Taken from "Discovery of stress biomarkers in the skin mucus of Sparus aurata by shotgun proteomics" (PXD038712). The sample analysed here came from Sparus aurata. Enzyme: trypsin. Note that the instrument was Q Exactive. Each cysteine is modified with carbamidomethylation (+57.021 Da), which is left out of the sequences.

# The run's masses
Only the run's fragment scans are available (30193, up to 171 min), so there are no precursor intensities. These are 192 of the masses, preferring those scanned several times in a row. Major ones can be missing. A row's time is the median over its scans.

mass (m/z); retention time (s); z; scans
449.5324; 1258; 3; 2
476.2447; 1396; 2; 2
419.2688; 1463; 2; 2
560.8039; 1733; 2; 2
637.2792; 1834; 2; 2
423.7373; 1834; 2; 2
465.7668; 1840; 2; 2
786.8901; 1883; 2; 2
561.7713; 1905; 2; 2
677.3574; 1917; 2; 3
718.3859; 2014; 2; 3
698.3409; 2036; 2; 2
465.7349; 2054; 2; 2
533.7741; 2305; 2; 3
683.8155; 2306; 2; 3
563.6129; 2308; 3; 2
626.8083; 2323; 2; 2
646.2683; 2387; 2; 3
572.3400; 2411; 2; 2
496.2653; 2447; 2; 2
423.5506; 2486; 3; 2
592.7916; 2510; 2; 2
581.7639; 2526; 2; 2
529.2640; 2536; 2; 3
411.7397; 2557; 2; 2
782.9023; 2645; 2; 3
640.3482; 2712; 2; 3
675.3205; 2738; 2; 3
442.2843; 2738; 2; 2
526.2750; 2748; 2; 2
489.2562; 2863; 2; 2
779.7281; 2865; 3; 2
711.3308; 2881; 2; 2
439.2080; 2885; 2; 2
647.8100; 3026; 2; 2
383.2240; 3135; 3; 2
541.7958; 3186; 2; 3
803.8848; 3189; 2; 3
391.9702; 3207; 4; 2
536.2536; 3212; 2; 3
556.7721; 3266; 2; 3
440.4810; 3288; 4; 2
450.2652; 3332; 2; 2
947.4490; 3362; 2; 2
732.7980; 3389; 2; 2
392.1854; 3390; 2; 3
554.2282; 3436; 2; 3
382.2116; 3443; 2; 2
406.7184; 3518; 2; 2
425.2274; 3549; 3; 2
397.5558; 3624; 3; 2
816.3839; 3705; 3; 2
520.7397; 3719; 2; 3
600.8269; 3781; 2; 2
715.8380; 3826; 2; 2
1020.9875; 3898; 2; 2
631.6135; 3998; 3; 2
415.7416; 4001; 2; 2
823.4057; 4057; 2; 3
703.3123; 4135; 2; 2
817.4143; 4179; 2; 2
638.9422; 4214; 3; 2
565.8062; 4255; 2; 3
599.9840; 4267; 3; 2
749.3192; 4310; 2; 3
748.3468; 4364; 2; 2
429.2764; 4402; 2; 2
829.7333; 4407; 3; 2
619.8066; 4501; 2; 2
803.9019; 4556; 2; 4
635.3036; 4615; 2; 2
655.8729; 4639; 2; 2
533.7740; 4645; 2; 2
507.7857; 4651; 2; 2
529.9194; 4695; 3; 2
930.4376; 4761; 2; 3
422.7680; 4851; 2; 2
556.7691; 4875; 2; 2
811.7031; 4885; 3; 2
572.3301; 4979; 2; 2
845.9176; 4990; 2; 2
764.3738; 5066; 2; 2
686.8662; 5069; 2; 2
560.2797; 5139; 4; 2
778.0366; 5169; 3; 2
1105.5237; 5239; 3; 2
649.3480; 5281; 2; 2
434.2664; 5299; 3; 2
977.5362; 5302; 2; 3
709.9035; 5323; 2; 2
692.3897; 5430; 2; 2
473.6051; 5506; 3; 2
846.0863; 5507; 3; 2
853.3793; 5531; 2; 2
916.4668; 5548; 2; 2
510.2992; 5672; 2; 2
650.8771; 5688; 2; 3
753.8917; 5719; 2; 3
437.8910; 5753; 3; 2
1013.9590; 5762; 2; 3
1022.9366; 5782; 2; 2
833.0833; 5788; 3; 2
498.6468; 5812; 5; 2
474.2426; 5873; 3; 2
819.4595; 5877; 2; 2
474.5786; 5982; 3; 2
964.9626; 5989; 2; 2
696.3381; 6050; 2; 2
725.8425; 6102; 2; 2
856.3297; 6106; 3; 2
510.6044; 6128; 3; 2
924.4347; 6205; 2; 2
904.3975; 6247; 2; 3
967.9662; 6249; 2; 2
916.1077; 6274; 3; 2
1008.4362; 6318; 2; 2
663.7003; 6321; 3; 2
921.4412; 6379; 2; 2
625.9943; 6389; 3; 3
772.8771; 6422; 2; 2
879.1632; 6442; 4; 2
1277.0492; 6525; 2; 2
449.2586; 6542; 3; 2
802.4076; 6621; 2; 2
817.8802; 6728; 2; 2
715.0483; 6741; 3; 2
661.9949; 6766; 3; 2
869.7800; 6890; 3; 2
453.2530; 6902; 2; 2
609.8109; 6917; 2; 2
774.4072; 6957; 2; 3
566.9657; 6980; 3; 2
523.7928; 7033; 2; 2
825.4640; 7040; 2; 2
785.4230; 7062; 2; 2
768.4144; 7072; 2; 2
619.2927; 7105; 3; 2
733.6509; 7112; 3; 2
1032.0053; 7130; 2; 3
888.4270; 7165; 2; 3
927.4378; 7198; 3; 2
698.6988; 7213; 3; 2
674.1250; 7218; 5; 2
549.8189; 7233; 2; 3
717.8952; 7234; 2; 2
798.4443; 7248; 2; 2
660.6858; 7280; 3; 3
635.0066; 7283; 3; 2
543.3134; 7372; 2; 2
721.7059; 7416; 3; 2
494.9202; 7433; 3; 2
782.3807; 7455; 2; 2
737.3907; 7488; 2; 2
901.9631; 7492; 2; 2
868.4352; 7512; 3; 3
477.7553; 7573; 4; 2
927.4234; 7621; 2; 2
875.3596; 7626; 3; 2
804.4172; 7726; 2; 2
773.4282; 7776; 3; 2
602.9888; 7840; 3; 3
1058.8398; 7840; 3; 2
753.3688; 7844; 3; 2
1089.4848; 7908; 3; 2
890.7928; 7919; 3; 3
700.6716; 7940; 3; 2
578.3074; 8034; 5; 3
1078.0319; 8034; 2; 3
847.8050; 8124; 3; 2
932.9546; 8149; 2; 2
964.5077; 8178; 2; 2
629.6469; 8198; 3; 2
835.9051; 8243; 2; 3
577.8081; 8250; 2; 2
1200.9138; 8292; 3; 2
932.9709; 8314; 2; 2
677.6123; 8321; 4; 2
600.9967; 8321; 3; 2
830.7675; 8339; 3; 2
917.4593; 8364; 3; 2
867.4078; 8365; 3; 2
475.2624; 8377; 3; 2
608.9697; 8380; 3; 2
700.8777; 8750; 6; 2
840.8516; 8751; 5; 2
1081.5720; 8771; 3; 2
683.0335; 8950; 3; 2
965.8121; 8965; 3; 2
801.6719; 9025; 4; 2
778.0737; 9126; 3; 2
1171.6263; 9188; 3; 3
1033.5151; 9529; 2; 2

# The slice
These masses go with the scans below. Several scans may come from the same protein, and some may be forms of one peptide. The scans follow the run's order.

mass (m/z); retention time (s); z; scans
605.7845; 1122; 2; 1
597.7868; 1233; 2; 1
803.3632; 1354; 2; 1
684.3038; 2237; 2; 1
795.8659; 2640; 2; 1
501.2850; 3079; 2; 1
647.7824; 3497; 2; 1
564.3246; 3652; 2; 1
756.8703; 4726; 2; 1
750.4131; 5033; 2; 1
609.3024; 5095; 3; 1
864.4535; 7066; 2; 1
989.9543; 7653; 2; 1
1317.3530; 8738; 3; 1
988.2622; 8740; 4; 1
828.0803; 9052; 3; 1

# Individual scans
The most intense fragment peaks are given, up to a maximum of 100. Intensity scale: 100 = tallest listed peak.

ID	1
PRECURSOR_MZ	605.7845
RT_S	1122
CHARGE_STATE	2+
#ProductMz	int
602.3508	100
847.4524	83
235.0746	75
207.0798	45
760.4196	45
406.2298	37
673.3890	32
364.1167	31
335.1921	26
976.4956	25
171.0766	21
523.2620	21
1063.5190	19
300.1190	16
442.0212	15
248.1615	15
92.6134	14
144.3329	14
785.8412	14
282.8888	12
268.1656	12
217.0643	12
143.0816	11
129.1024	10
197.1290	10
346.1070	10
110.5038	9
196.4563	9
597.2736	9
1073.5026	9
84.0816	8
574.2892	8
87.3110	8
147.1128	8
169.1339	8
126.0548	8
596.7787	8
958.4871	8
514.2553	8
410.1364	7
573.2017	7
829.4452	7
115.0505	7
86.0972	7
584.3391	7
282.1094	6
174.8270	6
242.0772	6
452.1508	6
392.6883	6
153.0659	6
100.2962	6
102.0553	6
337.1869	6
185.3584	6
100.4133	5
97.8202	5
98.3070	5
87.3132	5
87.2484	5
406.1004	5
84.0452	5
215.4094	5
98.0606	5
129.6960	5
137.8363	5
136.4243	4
Interpreted peaks: 602.35 y6; 847.45 y9; 235.07 b2; 207.08 a2; 760.42 y8; 406.23 y4; 673.39 y7; 364.12 b3; 335.19 y3; 976.50 y10; 171.08 b2-CH4SO; 523.26 y11-H2O^2; 1063.52 y11; 300.12 b3-CH4SO; 248.16 y2; 268.17 internal APV; 217.06 b2-H2O; 129.10 y1-H2O; 197.13 internal PV; 346.11 b3-H2O; 597.27 precursor-NH3^2; 84.08 Imm-K-NH3; 147.11 y1; 169.13 internal PV-CO; 596.78 precursor-H2O^2; 958.49 y10-H2O; 829.45 y9-H2O; 584.34 y6-H2O; 102.06 Imm-E; 84.05 Imm-E-H2O
Assignment: M[+15.9949]SESSAPVASTK, 0.99
Protein: Myosin, heavy chain 11b, smooth muscle (LOC115575914, A0A671X4D1)

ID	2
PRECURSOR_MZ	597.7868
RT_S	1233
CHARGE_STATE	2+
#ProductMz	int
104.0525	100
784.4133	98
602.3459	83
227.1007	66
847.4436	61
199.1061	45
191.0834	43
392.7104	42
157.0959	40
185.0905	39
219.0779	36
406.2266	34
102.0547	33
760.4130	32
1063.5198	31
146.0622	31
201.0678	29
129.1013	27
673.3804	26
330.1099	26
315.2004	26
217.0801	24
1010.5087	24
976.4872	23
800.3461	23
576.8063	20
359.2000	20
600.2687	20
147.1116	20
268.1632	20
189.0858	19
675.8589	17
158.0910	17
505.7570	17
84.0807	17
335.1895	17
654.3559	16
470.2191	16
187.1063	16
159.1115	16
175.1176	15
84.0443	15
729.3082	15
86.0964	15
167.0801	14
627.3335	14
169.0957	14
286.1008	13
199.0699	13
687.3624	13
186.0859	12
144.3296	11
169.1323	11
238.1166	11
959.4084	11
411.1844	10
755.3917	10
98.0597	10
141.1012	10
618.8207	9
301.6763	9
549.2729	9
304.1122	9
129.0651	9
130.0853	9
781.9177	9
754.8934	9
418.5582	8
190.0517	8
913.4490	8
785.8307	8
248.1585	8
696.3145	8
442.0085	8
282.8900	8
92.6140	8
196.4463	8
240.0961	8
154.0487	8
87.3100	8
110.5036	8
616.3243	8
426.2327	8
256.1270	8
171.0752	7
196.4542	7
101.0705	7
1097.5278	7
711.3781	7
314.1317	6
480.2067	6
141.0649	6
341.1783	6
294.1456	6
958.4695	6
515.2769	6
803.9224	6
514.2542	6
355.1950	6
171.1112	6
Compared with scan 1, the neutral mass is about 16.00 Da lighter. Recurring here: that scan's y3, y4, y6, y7, y8, y9, y10 and y11. Shifted by that mass: scan 1's b2 to 219.08.
Interpreted peaks: 104.05 Imm-M; 602.35 y6; 847.44 y9; 191.08 a2; 219.08 b2; 406.23 y4; 102.05 Imm-E; 760.41 y8; 1063.52 y11; 201.07 b2-H2O; 129.10 y1-H2O; 673.38 y7; 330.11 b3-H2O; 976.49 y10; 147.11 y1; 268.16 internal APV; 84.08 Imm-K-NH3; 335.19 y3; 84.04 Imm-E-H2O; 286.10 internal SES-H2O; 238.12 internal SAP-H2O; 301.68 y6^2; 304.11 internal SES; 130.09 y1-NH3; 248.16 y2; 256.13 internal SAP; 958.47 y10-H2O; 355.20 internal SAPV
Assignment: MSESSAPVASTK, 0.99
Protein: Myosin, heavy chain 11b, smooth muscle (LOC115575914, A0A671X4D1)

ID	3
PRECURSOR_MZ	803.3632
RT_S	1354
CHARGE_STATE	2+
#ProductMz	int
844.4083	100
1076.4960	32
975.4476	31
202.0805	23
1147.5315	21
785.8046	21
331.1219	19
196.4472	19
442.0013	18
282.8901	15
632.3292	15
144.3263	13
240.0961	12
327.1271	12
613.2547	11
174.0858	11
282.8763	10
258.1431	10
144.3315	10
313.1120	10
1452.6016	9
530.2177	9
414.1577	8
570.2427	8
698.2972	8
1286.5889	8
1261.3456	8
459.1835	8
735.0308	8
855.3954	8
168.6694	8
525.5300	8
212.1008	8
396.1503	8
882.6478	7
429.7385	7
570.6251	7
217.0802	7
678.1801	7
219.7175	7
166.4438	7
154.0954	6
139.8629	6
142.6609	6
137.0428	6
Interpreted peaks: 844.41 y8; 1076.50 y10; 975.45 y9; 202.08 b2; 1147.53 y11; 331.12 b3; 632.33 y6; 327.13 internal PDN; 613.25 b6-H2O; 174.09 a2; 258.14 y2-NH3; 313.11 b3-H2O; 530.22 b5; 570.24 internal PDNTAA; 459.18 b4; 217.08 internal SE
Assignment: NSEQATMPDNTAAQK, 0.99
Protein: Myosin, heavy chain 11b, smooth muscle (LOC115575914, A0A671X4D1)

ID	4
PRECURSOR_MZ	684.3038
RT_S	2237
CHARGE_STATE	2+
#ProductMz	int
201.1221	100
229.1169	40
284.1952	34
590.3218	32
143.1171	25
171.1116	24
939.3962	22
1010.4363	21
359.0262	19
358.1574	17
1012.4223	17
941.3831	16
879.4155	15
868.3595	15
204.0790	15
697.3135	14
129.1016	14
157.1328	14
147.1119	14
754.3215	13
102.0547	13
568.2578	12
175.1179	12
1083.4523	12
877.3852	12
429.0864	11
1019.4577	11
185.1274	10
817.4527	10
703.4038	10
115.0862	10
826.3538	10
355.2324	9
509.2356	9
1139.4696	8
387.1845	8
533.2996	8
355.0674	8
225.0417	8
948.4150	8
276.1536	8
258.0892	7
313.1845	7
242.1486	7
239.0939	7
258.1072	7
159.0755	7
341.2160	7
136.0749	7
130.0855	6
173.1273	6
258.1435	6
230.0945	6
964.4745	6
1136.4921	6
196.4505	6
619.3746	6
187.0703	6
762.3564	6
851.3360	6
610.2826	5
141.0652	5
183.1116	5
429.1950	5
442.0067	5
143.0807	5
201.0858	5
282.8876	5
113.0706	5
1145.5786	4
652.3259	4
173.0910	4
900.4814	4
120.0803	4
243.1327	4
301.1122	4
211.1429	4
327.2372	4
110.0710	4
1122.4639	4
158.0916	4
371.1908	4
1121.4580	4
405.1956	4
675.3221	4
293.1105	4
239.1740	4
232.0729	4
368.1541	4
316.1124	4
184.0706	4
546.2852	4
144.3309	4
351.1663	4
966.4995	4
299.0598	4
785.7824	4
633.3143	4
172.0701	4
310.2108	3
Interpreted peaks: 201.12 a2; 229.12 b2; 939.40 y8; 1010.44 y9; 358.16 b3; 868.36 y7; 129.10 y1-H2O; 147.11 y1; 754.32 y6; 102.05 Imm-E; 568.26 y4; 1139.47 y10; 387.18 y3-H2O; 276.15 y2; 136.07 Imm-Y; 130.09 y1-NH3; 258.14 y2-H2O; 851.34 y7-NH3; 429.20 b4; 301.11 internal NGE; 1122.46 y10-H2O+i; 1121.46 y10-H2O; 405.20 y3
Assignment: DLEAANGEYEEK, 0.99
Protein: Myosin, heavy chain 11b, smooth muscle (LOC115575914, A0A671X4D1)

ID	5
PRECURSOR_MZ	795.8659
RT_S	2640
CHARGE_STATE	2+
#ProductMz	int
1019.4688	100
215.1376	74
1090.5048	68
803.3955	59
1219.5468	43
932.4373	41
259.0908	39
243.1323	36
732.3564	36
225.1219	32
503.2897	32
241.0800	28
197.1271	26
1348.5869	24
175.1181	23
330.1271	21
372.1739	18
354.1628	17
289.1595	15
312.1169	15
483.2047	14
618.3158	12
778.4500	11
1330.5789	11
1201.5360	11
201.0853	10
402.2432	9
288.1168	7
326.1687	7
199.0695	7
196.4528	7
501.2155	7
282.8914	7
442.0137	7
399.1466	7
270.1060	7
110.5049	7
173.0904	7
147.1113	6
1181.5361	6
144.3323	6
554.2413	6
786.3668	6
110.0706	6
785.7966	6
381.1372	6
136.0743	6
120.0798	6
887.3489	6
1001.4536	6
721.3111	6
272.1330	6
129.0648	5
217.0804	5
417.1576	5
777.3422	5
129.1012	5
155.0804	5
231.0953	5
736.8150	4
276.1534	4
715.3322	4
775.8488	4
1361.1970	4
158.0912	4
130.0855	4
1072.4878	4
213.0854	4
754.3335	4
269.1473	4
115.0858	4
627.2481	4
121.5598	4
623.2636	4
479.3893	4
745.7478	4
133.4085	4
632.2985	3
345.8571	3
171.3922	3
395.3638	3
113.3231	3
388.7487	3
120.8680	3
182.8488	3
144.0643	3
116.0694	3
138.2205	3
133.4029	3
Interpreted peaks: 1019.47 y9; 215.14 a2; 1090.50 y10; 803.40 y7; 1219.55 y11; 932.44 y8; 259.09 internal EE; 243.13 b2; 732.36 y6; 225.12 b2-H2O; 503.29 y4; 241.08 internal EE-H2O; 1348.59 y12; 175.12 y1; 330.13 internal EEA; 372.17 b3; 354.16 b3-H2O; 289.16 y2; 312.12 internal EEA-H2O; 483.20 b4-H2O; 618.32 y5; 1330.58 y12-H2O; 1201.54 y11-H2O; 201.09 internal EA; 402.24 y3; 288.12 internal EAS; 199.07 internal SE-H2O; 501.22 b4; 270.11 internal EAS-H2O; 173.09 internal EA-CO; 554.24 b5-H2O; 786.37 y7-NH3; 1001.45 y9-H2O; 272.13 y2-NH3; 217.08 internal SE; 417.16 internal EEAS; 231.10 internal EE-CO; 715.33 y6-NH3; 158.09 y1-NH3; 1072.49 y10-H2O
Assignment: ELEEASEANDTLNR, 0.99
Protein: Myosin, heavy chain 11b, smooth muscle (LOC115575914, A0A671X4D1)

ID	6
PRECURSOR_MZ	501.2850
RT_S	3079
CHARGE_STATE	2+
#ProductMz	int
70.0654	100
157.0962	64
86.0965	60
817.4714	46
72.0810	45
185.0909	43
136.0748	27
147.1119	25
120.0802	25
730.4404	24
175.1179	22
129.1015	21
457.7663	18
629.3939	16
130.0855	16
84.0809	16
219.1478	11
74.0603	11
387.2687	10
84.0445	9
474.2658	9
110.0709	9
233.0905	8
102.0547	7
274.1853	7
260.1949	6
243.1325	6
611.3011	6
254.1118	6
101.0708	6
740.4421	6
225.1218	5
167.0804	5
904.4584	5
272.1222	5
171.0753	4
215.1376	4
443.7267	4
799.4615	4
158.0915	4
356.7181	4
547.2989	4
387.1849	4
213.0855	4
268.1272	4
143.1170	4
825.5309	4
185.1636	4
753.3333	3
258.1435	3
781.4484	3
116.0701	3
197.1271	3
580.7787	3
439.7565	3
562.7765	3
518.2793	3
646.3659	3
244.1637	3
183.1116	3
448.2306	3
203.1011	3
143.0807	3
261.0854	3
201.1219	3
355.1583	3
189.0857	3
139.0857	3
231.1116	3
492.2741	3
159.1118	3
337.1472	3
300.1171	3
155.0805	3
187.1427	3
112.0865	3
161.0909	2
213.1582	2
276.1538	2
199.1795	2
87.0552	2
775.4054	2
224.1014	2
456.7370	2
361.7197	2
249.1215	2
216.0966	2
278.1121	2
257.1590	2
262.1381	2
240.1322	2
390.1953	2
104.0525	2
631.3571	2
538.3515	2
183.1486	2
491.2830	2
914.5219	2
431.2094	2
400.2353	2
Interpreted peaks: 70.07 Imm-P; 157.10 a2; 86.10 Imm-L/I; 817.47 y7; 72.08 Imm-V; 185.09 b2; 730.44 y6; 175.12 y1; 457.77 y8^2; 629.39 y5; 74.06 Imm-T; 387.27 y3; 84.04 Imm-E-H2O; 102.05 Imm-E; 274.19 y2; 243.13 internal EL; 254.11 b3-H2O; 225.12 internal EL-H2O; 167.08 b2-H2O; 272.12 b3; 171.08 internal ST-H2O; 215.14 internal EL-CO; 799.46 y7-H2O; 158.09 y1-NH3; 356.72 y6-H2O^2; 185.16 internal LV-CO; 355.16 b4-H2O; 189.09 internal ST; 492.27 precursor-H2O^2; 112.09 Imm-R-NH3; 161.09 internal ST-CO; 213.16 internal LV; 257.16 y2-NH3; 914.52 y8; 431.21 internal STEL; 400.24 y7-H2O^2
Assignment: SPSTELLVR, 0.99
Protein: Neutral alpha-glucosidase AB (GANAB, A0A671WPC5)

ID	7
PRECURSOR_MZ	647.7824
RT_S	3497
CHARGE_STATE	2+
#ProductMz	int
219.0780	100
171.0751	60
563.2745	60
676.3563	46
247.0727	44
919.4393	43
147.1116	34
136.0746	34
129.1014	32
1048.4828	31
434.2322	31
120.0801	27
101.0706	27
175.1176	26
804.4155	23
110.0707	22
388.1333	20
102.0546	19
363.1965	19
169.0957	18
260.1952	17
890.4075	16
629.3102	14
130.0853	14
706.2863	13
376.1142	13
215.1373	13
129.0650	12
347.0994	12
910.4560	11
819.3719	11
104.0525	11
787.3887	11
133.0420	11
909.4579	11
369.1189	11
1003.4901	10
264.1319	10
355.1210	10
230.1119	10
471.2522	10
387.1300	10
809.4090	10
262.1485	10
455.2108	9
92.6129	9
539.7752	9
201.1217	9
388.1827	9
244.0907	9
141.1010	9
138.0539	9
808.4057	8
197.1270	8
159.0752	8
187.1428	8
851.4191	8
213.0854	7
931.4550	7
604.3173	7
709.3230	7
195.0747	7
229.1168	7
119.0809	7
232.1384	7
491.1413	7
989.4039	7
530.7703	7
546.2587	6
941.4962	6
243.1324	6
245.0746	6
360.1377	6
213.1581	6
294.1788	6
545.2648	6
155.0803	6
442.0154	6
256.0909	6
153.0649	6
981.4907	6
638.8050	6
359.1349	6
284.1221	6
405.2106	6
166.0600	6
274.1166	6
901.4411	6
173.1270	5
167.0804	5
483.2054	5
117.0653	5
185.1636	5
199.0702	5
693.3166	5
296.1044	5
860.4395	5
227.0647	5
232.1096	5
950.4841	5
Interpreted peaks: 219.08 a2; 563.27 y5; 676.36 y6; 247.07 b2; 919.44 y8; 1048.48 y9; 434.23 y4; 101.07 Imm-Q; 175.12 y1; 804.42 y7; 102.05 Imm-E; 363.20 y3; 376.11 b3; 104.05 Imm-M; 787.39 y7-NH3; 262.15 y2; 491.14 b4; 545.26 y5-H2O
Assignment: DMEDQLEATSR, 0.99
Protein: Myosin, heavy chain 11b, smooth muscle (LOC115575914, A0A671X4D1)

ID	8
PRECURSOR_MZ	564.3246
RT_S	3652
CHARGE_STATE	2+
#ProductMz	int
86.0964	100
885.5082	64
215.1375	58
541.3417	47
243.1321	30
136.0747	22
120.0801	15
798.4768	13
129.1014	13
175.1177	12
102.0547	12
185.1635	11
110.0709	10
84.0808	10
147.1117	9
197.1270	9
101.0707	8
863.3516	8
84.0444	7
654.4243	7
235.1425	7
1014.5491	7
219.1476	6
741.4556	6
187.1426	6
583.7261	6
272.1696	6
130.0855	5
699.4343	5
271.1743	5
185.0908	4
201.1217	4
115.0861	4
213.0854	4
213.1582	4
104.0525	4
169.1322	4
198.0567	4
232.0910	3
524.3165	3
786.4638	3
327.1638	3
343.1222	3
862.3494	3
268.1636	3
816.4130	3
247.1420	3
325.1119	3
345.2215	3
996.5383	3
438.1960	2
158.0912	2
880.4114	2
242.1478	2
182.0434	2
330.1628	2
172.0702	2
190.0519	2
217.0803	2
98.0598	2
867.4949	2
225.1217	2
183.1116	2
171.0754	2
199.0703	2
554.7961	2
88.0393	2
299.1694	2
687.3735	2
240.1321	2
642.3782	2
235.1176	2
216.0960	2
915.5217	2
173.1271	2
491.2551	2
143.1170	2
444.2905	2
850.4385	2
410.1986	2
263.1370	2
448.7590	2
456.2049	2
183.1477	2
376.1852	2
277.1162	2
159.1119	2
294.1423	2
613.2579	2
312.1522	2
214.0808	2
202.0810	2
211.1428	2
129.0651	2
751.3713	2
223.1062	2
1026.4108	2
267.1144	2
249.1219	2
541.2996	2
Interpreted peaks: 86.10 Imm-L/I; 885.51 y9; 215.14 a2; 541.34 y5; 243.13 b2; 798.48 y8; 175.12 y1; 102.05 Imm-E; 197.13 internal PV; 84.04 Imm-E-H2O; 654.42 y6; 1014.55 y10; 741.46 y7; 271.17 y5^2; 201.12 internal SL; 169.13 internal PV-CO; 232.09 internal SGS; 524.32 y5-NH3; 268.16 internal PVA; 345.22 y3; 996.54 y10-H2O; 158.09 y1-NH3; 330.16 b3; 217.08 internal ES; 867.49 y9-H2O; 225.12 b2-H2O; 183.11 internal SL-H2O; 199.07 internal ES-H2O; 173.13 internal SL-CO; 444.29 y4; 456.20 b5-H2O; 183.15 internal LP-CO; 312.15 b3-H2O; 214.08 internal SGS-H2O; 211.14 internal LP
Assignment: LESGSLPVAVR, 0.99
Protein: SEC24 homolog C, COPII coat complex component (sec24c, A0A671WJJ9)

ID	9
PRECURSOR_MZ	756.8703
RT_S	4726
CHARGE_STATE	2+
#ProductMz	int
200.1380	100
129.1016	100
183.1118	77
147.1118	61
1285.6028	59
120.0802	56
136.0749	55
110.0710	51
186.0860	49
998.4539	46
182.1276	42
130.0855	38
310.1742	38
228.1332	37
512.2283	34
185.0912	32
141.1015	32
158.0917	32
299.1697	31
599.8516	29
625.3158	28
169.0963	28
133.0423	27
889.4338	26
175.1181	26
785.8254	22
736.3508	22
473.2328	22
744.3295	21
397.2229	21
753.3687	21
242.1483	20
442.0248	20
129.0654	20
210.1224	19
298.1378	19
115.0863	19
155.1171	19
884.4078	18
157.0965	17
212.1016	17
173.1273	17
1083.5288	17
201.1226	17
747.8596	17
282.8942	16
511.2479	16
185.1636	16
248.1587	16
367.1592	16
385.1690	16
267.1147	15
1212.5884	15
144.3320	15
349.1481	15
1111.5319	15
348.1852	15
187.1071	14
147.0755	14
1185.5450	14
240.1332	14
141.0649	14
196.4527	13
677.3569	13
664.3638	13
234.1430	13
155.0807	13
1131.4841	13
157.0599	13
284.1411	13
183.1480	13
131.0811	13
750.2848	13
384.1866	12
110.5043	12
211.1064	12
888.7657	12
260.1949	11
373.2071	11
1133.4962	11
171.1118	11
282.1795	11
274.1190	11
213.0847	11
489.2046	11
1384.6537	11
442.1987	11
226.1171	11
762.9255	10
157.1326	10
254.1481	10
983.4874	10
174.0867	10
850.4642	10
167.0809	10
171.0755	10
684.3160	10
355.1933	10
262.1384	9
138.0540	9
Interpreted peaks: 200.14 a2; 129.10 y1-H2O; 147.11 y1; 1285.60 y11; 136.07 Imm-Y; 998.45 y8; 130.09 y1-NH3; 310.17 y2; 228.13 b2; 512.23 y4; 625.32 y5; 736.35 y6-NH3; 753.37 y6; 210.12 b2-H2O; 298.14 b3-NH3; 884.41 y7; 747.86 precursor-H2O^2; 385.17 b4-NH3; 1111.53 y9; 1185.55 b11-H2O; 384.19 b4-H2O; 211.11 b2-NH3; 1384.65 y12; 983.49 b9-H2O; 684.32 y12-NH3^2
Assignment: QVSSLNMQLSDYK, 0.99
Protein: Myosin, heavy chain 11b, smooth muscle (LOC115575914, A0A671X4D1)

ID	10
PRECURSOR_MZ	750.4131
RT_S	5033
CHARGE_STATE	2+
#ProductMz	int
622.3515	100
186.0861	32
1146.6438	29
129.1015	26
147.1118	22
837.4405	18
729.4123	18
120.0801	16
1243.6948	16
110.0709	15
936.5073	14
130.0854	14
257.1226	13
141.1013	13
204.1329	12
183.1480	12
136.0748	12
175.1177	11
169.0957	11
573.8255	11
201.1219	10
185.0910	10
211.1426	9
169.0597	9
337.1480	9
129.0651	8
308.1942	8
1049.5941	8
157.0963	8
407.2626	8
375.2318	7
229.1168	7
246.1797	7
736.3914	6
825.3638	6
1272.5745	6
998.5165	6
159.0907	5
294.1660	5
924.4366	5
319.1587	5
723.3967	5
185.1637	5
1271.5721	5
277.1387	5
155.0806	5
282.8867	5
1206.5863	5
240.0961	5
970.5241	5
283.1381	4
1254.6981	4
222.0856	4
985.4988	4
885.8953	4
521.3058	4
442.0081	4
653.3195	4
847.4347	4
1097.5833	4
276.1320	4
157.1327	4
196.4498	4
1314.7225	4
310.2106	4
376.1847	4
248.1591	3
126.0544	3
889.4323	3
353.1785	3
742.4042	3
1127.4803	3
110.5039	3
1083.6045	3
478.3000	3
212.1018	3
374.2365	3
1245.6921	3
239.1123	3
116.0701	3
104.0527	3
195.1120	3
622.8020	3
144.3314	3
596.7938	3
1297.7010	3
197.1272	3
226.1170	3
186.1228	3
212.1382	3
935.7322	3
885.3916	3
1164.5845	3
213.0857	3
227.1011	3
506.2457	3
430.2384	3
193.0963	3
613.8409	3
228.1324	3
Interpreted peaks: 622.35 y11^2; 186.09 b2; 1146.64 y10; 129.10 y1-H2O; 147.11 y1; 837.44 y7; 120.08 Imm-F; 1243.69 y11; 936.51 y8; 130.09 y1-NH3; 257.12 b3; 141.10 internal AP-CO; 183.15 internal PL-CO; 169.10 internal AP; 573.83 y10^2; 201.12 internal VT; 211.14 internal PL; 169.06 b2-NH3; 337.15 b4-NH3; 308.19 internal PPL; 1049.59 y9; 407.26 internal PPLV; 246.18 y2; 736.39 y6; 240.10 b3-NH3; 521.31 y4; 276.13 internal FQ; 1314.72 y12; 310.21 internal PLV; 374.24 y3; 239.11 b3-H2O; 195.11 internal PP; 1297.70 y12-NH3; 613.84 y11-NH3^2; 228.13 internal QV
Assignment: GQAPPLVTTNFQVK, 0.99
Protein: SEC24 homolog C, COPII coat complex component (sec24c, A0A671WJJ9)

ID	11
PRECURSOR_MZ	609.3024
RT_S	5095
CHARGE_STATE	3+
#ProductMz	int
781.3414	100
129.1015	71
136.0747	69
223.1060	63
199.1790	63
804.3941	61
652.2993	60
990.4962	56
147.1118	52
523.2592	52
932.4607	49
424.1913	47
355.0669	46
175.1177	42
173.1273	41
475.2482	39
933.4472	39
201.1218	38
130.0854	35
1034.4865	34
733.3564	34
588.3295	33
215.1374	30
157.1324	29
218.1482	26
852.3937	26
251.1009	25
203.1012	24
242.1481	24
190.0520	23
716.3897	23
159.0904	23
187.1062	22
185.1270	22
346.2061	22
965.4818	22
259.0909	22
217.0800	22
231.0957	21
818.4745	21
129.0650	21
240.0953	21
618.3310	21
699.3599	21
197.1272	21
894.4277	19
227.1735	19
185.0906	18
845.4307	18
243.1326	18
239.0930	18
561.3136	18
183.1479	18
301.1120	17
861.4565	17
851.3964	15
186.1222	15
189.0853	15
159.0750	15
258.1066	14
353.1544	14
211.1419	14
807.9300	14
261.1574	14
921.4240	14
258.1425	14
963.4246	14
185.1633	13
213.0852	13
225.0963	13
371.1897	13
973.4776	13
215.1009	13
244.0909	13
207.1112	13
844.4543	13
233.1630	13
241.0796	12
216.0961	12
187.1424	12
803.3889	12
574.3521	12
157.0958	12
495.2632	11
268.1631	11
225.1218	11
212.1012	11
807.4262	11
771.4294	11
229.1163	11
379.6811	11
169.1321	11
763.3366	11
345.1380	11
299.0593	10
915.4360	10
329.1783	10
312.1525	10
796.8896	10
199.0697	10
Interpreted peaks: 781.34 b7; 129.10 y1-H2O; 652.30 b6; 147.11 y1; 523.26 b5; 932.46 y8; 424.19 b4; 475.25 y4; 201.12 y2-NH3; 130.09 y1-NH3; 588.33 y5; 218.15 y2; 716.39 y6; 346.21 y3; 699.36 y6-NH3; 894.43 b8; 845.43 y7; 353.15 b3; 225.10 b2; 371.19 internal EQL; 495.26 a5; 763.34 b7-H2O; 345.14 internal SEQ; 915.44 y8-NH3; 329.18 y3-NH3
Assignment: HSQAVEELSEQLEQAK, 0.99
Protein: Myosin, heavy chain 11b, smooth muscle (LOC115575914, A0A671X4D1)

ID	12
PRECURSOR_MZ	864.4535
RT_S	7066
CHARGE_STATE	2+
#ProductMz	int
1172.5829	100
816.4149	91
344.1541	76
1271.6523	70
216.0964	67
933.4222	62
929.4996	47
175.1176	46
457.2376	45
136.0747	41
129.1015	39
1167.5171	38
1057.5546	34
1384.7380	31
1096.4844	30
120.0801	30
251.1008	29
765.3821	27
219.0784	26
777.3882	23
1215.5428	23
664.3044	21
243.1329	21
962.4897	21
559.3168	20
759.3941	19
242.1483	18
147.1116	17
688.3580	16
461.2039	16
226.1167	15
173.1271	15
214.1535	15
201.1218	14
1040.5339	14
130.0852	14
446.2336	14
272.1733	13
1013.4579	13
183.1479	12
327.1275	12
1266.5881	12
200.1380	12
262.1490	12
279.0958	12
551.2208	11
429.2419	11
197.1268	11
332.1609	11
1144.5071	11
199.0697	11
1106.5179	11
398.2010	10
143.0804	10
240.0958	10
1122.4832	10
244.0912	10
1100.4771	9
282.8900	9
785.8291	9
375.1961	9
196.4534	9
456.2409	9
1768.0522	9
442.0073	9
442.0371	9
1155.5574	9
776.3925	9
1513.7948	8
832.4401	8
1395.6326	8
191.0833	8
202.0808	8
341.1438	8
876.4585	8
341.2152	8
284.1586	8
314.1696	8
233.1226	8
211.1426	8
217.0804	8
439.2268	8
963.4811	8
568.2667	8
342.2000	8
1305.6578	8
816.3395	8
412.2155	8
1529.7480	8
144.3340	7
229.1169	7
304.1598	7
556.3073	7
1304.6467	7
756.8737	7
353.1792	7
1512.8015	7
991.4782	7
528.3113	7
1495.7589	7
Interpreted peaks: 1172.58 y11; 816.41 y8; 344.15 b3; 1271.65 y12; 216.10 b2; 929.50 y9; 175.12 y1; 457.24 b4; 1057.55 y10; 1384.74 y13; 243.13 internal EL; 559.32 y5; 759.39 y7; 242.15 internal QL; 688.36 y6; 214.15 internal QL-CO; 1040.53 b10; 446.23 y4; 327.13 b3-NH3; 429.24 a4; 199.07 b2-NH3; 143.08 internal AA; 244.09 internal DQ; 375.20 y3; 456.24 internal QLVD; 1155.56 y11-NH3; 1513.79 y14+i; 341.22 internal QLV; 314.17 internal AEL; 439.23 b4-H2O; 304.16 y2; 556.31 b5; 1512.80 y14; 528.31 a5; 1495.76 y14-NH3
Assignment: SQQLVDQLGAELAAER, 0.99
Protein: Myosin, heavy chain 11b, smooth muscle (LOC115575914, A0A671X4D1)
Probable second peptide in the scan: SMLEVAYPMENGMVR (2+, m/z 863.90): 219.08 b2; 332.16 b3; 461.20 b4; 933.42 y8; 1096.48 y9; 1167.52 y10; 1266.59 y11; 1395.63 y12

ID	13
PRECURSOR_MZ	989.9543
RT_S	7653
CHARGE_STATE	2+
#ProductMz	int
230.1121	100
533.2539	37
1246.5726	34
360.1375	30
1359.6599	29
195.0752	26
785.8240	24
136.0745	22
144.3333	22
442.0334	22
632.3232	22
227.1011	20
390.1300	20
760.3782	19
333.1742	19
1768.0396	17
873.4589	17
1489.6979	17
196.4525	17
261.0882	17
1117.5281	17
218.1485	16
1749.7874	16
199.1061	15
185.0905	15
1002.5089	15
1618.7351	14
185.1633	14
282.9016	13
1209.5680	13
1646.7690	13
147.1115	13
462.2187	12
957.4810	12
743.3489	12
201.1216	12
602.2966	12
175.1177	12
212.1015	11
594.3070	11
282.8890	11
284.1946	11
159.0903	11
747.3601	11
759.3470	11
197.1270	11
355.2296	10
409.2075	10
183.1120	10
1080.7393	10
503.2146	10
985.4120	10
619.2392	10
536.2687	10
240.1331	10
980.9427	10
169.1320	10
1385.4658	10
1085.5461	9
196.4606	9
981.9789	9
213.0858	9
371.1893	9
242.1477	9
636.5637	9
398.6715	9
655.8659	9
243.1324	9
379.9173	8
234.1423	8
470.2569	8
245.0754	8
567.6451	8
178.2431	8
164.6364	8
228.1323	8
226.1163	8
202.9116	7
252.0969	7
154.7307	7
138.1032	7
Interpreted peaks: 230.11 b2; 533.25 y5; 1246.57 y11; 1359.66 y12; 632.32 y6; 390.13 internal MEE; 760.38 y7; 333.17 y3; 873.46 y8; 1117.53 y10; 218.15 y2; 1002.51 y9; 147.11 y1; 462.22 y4; 743.35 y7-NH3; 201.12 y2-NH3; 212.10 b2-H2O; 503.21 internal MEEL; 619.24 b5; 980.94 precursor-NH3^2; 213.09 b2-NH3; 371.19 internal ELQ; 470.26 internal ELQV
Assignment: TQMEELEDELQVAEDAK at M+1, 0.99
Protein: Myosin, heavy chain 11b, smooth muscle (LOC115575914, A0A671X4D1)

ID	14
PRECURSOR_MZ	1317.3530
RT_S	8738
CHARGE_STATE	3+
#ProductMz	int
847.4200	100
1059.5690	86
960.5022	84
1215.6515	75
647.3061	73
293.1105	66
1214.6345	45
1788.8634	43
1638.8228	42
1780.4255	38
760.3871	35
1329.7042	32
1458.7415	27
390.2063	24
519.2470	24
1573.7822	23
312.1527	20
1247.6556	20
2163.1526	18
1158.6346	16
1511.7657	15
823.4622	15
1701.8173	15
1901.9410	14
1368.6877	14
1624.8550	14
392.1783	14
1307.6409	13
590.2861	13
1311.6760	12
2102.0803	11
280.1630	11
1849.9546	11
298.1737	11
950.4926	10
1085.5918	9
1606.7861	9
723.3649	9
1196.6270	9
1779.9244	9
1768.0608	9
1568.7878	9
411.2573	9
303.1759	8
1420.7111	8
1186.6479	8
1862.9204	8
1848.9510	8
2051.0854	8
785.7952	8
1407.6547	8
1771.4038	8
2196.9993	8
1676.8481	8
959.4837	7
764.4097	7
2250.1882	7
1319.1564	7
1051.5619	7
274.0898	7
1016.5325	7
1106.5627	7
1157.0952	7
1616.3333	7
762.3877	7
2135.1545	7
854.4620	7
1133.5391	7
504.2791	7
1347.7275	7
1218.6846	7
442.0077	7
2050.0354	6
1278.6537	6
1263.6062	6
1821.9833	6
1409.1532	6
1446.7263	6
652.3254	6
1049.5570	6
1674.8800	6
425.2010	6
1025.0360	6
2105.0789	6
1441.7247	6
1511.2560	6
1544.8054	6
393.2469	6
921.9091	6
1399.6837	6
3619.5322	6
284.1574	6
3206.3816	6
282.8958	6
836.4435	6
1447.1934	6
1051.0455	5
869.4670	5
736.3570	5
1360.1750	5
Interpreted peaks: 847.42 y8; 1059.57 y10; 960.50 y9; 1215.65 y12; 647.31 y6; 293.11 b2; 1214.63 b10; 1788.86 y17; 1638.82 b14; 760.39 y7; 1329.70 y13; 1458.74 y14; 390.21 y3; 519.25 y4; 1573.78 y15; 312.15 internal VPD; 1158.63 y11; 1511.77 y28^2+i; 1701.82 y16; 1901.94 y18; 1368.69 y26^2; 392.18 b3; 590.29 y5; 1311.68 b11; 2102.08 y20; 280.16 internal PLS-H2O; 1849.95 b16+i; 298.17 internal PLS; 1085.59 b9; 1196.63 b10-H2O; 1779.92 y33^2; 411.26 internal PLSL; 303.18 y2; 1848.95 b16; 1771.40 y33-NH3^2; 959.48 b17-H2O^2; 1016.53 b18-NH3^2; 425.20 internal EPPT; 1025.04 b18^2; 1441.72 y14-NH3; 1511.26 y28^2; 1360.18 y26-NH3^2
Assignment: YEVPDVLIREPPTEPLSLLSQDENGVVLSLGAESQR, 0.99
Protein: Neutral alpha-glucosidase AB (GANAB, A0A671WPC5)
Probable second peptide in the scan: VAGVLFDAADANAIEEVNLAYENVK (2+, m/z 1318.17): 652.33 y5; 723.36 y6; 836.44 y7; 1049.56 y9; 1307.64 y11; 1420.71 y12

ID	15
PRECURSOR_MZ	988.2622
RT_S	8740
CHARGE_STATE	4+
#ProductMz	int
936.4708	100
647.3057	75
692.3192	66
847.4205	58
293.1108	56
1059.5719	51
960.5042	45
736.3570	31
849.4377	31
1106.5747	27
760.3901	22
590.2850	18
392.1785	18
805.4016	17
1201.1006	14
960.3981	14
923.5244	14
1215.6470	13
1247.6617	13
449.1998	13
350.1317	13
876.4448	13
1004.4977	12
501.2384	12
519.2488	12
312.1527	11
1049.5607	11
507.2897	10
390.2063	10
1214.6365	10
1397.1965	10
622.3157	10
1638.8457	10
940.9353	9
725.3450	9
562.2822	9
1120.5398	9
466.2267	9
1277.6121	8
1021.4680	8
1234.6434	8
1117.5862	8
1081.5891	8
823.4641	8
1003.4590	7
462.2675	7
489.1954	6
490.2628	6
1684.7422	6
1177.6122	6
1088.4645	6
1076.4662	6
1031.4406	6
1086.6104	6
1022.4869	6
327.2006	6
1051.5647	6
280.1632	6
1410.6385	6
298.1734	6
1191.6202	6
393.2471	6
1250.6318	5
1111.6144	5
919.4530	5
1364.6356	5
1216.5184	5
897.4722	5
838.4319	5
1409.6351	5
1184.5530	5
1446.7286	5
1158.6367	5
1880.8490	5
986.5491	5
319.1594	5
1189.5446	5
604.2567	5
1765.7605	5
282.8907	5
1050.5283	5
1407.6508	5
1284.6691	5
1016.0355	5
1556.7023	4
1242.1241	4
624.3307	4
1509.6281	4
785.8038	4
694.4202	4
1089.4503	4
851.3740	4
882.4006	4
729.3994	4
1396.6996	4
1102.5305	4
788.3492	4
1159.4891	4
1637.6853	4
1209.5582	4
The same neutral mass as scan 14, at another charge and at about the same time. Shared peaks include scan 14's y4, y5, y6, y7, y8, y9, y10 and y11.
Interpreted peaks: 647.31 y6; 847.42 y8; 293.11 b2; 1059.57 y10; 960.50 y9; 760.39 y7; 590.29 y5; 392.18 b3; 1215.65 b10+i; 501.24 y4-H2O; 519.25 y4; 312.15 internal VPD; 390.21 y3; 1214.64 b10; 1397.20 b25^2+i; 1081.59 b19^2; 280.16 internal PLS-H2O; 298.17 internal PLS; 1158.64 y11; 604.26 b5; 1016.04 b18-H2O^2; 694.42 internal PDVLIR; 1396.70 b25^2
Assignment: YEVPDVLIREPPTEPLSLLSQDENGVVLSLGAESQR, 0.90
Protein: Neutral alpha-glucosidase AB (GANAB, A0A671WPC5)

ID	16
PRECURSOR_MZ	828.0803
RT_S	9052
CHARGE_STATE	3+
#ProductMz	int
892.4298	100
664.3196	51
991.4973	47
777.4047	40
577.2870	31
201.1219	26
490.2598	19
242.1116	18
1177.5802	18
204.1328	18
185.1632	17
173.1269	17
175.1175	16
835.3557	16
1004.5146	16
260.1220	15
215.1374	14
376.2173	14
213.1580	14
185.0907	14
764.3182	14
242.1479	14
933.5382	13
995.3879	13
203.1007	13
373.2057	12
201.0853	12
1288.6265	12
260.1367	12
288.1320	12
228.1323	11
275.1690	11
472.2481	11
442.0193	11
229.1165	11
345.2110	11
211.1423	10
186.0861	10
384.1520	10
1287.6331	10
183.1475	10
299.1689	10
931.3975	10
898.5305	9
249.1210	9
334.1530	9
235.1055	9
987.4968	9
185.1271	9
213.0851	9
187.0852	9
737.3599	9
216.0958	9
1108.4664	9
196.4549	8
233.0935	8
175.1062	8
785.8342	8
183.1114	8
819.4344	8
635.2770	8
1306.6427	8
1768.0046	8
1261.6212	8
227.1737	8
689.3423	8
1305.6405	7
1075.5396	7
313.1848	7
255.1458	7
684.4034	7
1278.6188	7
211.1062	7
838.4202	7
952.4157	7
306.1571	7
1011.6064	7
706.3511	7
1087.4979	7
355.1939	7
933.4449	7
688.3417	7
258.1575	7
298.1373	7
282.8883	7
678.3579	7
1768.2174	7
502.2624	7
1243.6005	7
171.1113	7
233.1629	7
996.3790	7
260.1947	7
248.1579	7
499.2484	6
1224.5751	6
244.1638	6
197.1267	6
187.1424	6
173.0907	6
Interpreted peaks: 892.43 y9; 664.32 y7; 991.50 y10; 777.40 y8; 577.29 y6; 201.12 internal IS; 490.26 y5; 242.11 b3-H2O; 1177.58 y11; 204.13 y2; 173.13 internal IS-CO; 1004.51 b9; 260.12 b3; 376.22 y4; 185.09 b2-H2O; 203.10 b2; 373.21 b4; 201.09 internal AE; 1288.63 b12-NH3; 260.14 internal TW-CO; 288.13 internal TW; 228.13 internal LN; 275.17 y3; 472.25 y5-H2O; 229.12 internal DI; 345.21 a4; 186.09 internal NA; 1287.63 b12-H2O; 299.17 internal LNA; 334.15 internal FW; 987.50 b9-NH3; 216.10 internal NT; 175.11 a2; 183.11 internal IS-H2O; 819.43 b7; 1306.64 b12+i; 1305.64 b12; 1075.54 b10; 1278.62 y12; 306.16 internal FW-CO; 706.35 b6; 355.19 b4-H2O; 688.34 b6-H2O; 678.36 a6; 502.26 b5-H2O; 171.11 internal GI; 173.09 internal TA
Assignment: TTGIFWLNAAETWVDISSNTAGK, 0.99
Protein: Neutral alpha-glucosidase AB (GANAB, A0A671WPC5)

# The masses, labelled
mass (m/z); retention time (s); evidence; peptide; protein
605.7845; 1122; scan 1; M[+15.9949]SESSAPVASTK; Myosin, heavy chain 11b, smooth muscle (A0A671X4D1)
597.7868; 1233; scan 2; MSESSAPVASTK; Myosin, heavy chain 11b, smooth muscle (A0A671X4D1)
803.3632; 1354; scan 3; NSEQATMPDNTAAQK; Myosin, heavy chain 11b, smooth muscle (A0A671X4D1)
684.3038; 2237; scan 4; DLEAANGEYEEK; Myosin, heavy chain 11b, smooth muscle (A0A671X4D1)
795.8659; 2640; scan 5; ELEEASEANDTLNR; Myosin, heavy chain 11b, smooth muscle (A0A671X4D1)
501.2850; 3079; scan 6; SPSTELLVR; GANAB
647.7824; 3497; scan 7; DMEDQLEATSR; Myosin, heavy chain 11b, smooth muscle (A0A671X4D1)
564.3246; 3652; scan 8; LESGSLPVAVR; sec24c
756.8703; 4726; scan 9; QVSSLNMQLSDYK; Myosin, heavy chain 11b, smooth muscle (A0A671X4D1)
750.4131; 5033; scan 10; GQAPPLVTTNFQVK; sec24c
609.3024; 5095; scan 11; HSQAVEELSEQLEQAK; Myosin, heavy chain 11b, smooth muscle (A0A671X4D1)
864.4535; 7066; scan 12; SQQLVDQLGAELAAER; Myosin, heavy chain 11b, smooth muscle (A0A671X4D1)
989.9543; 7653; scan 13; TQMEELEDELQVAEDAK at M+1; Myosin, heavy chain 11b, smooth muscle (A0A671X4D1)
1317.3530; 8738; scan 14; YEVPDVLIREPPTEPLSLLSQDENGVVLSLGAESQR; GANAB
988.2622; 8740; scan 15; YEVPDVLIREPPTEPLSLLSQDENGVVLSLGAESQR; GANAB
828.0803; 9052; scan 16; TTGIFWLNAAETWVDISSNTAGK; GANAB

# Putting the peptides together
- Scans 1, 2, 3, 4, 5, 7, 9, 11, 12 and 13: 9 peptides of Myosin, heavy chain 11b, smooth muscle (LOC115575914, A0A671X4D1). These scans cover residues 362-376, 630-641, 1198-1213, 1362-1374, 1397-1408, 1543-1559, 1625-1635, 1759-1774 and 1903-1916 of its 1997 residues.
- Scans 6, 14, 15 and 16: 3 peptides of Neutral alpha-glucosidase AB (GANAB, A0A671WPC5). These scans cover residues 106-141, 319-341 and 662-670 of its 951 residues.
- Scans 8 and 10: 2 peptides of SEC24 homolog C, COPII coat complex component (sec24c, A0A671WJJ9). These scans cover residues 514-527 and 1120-1130 of its 1278 residues.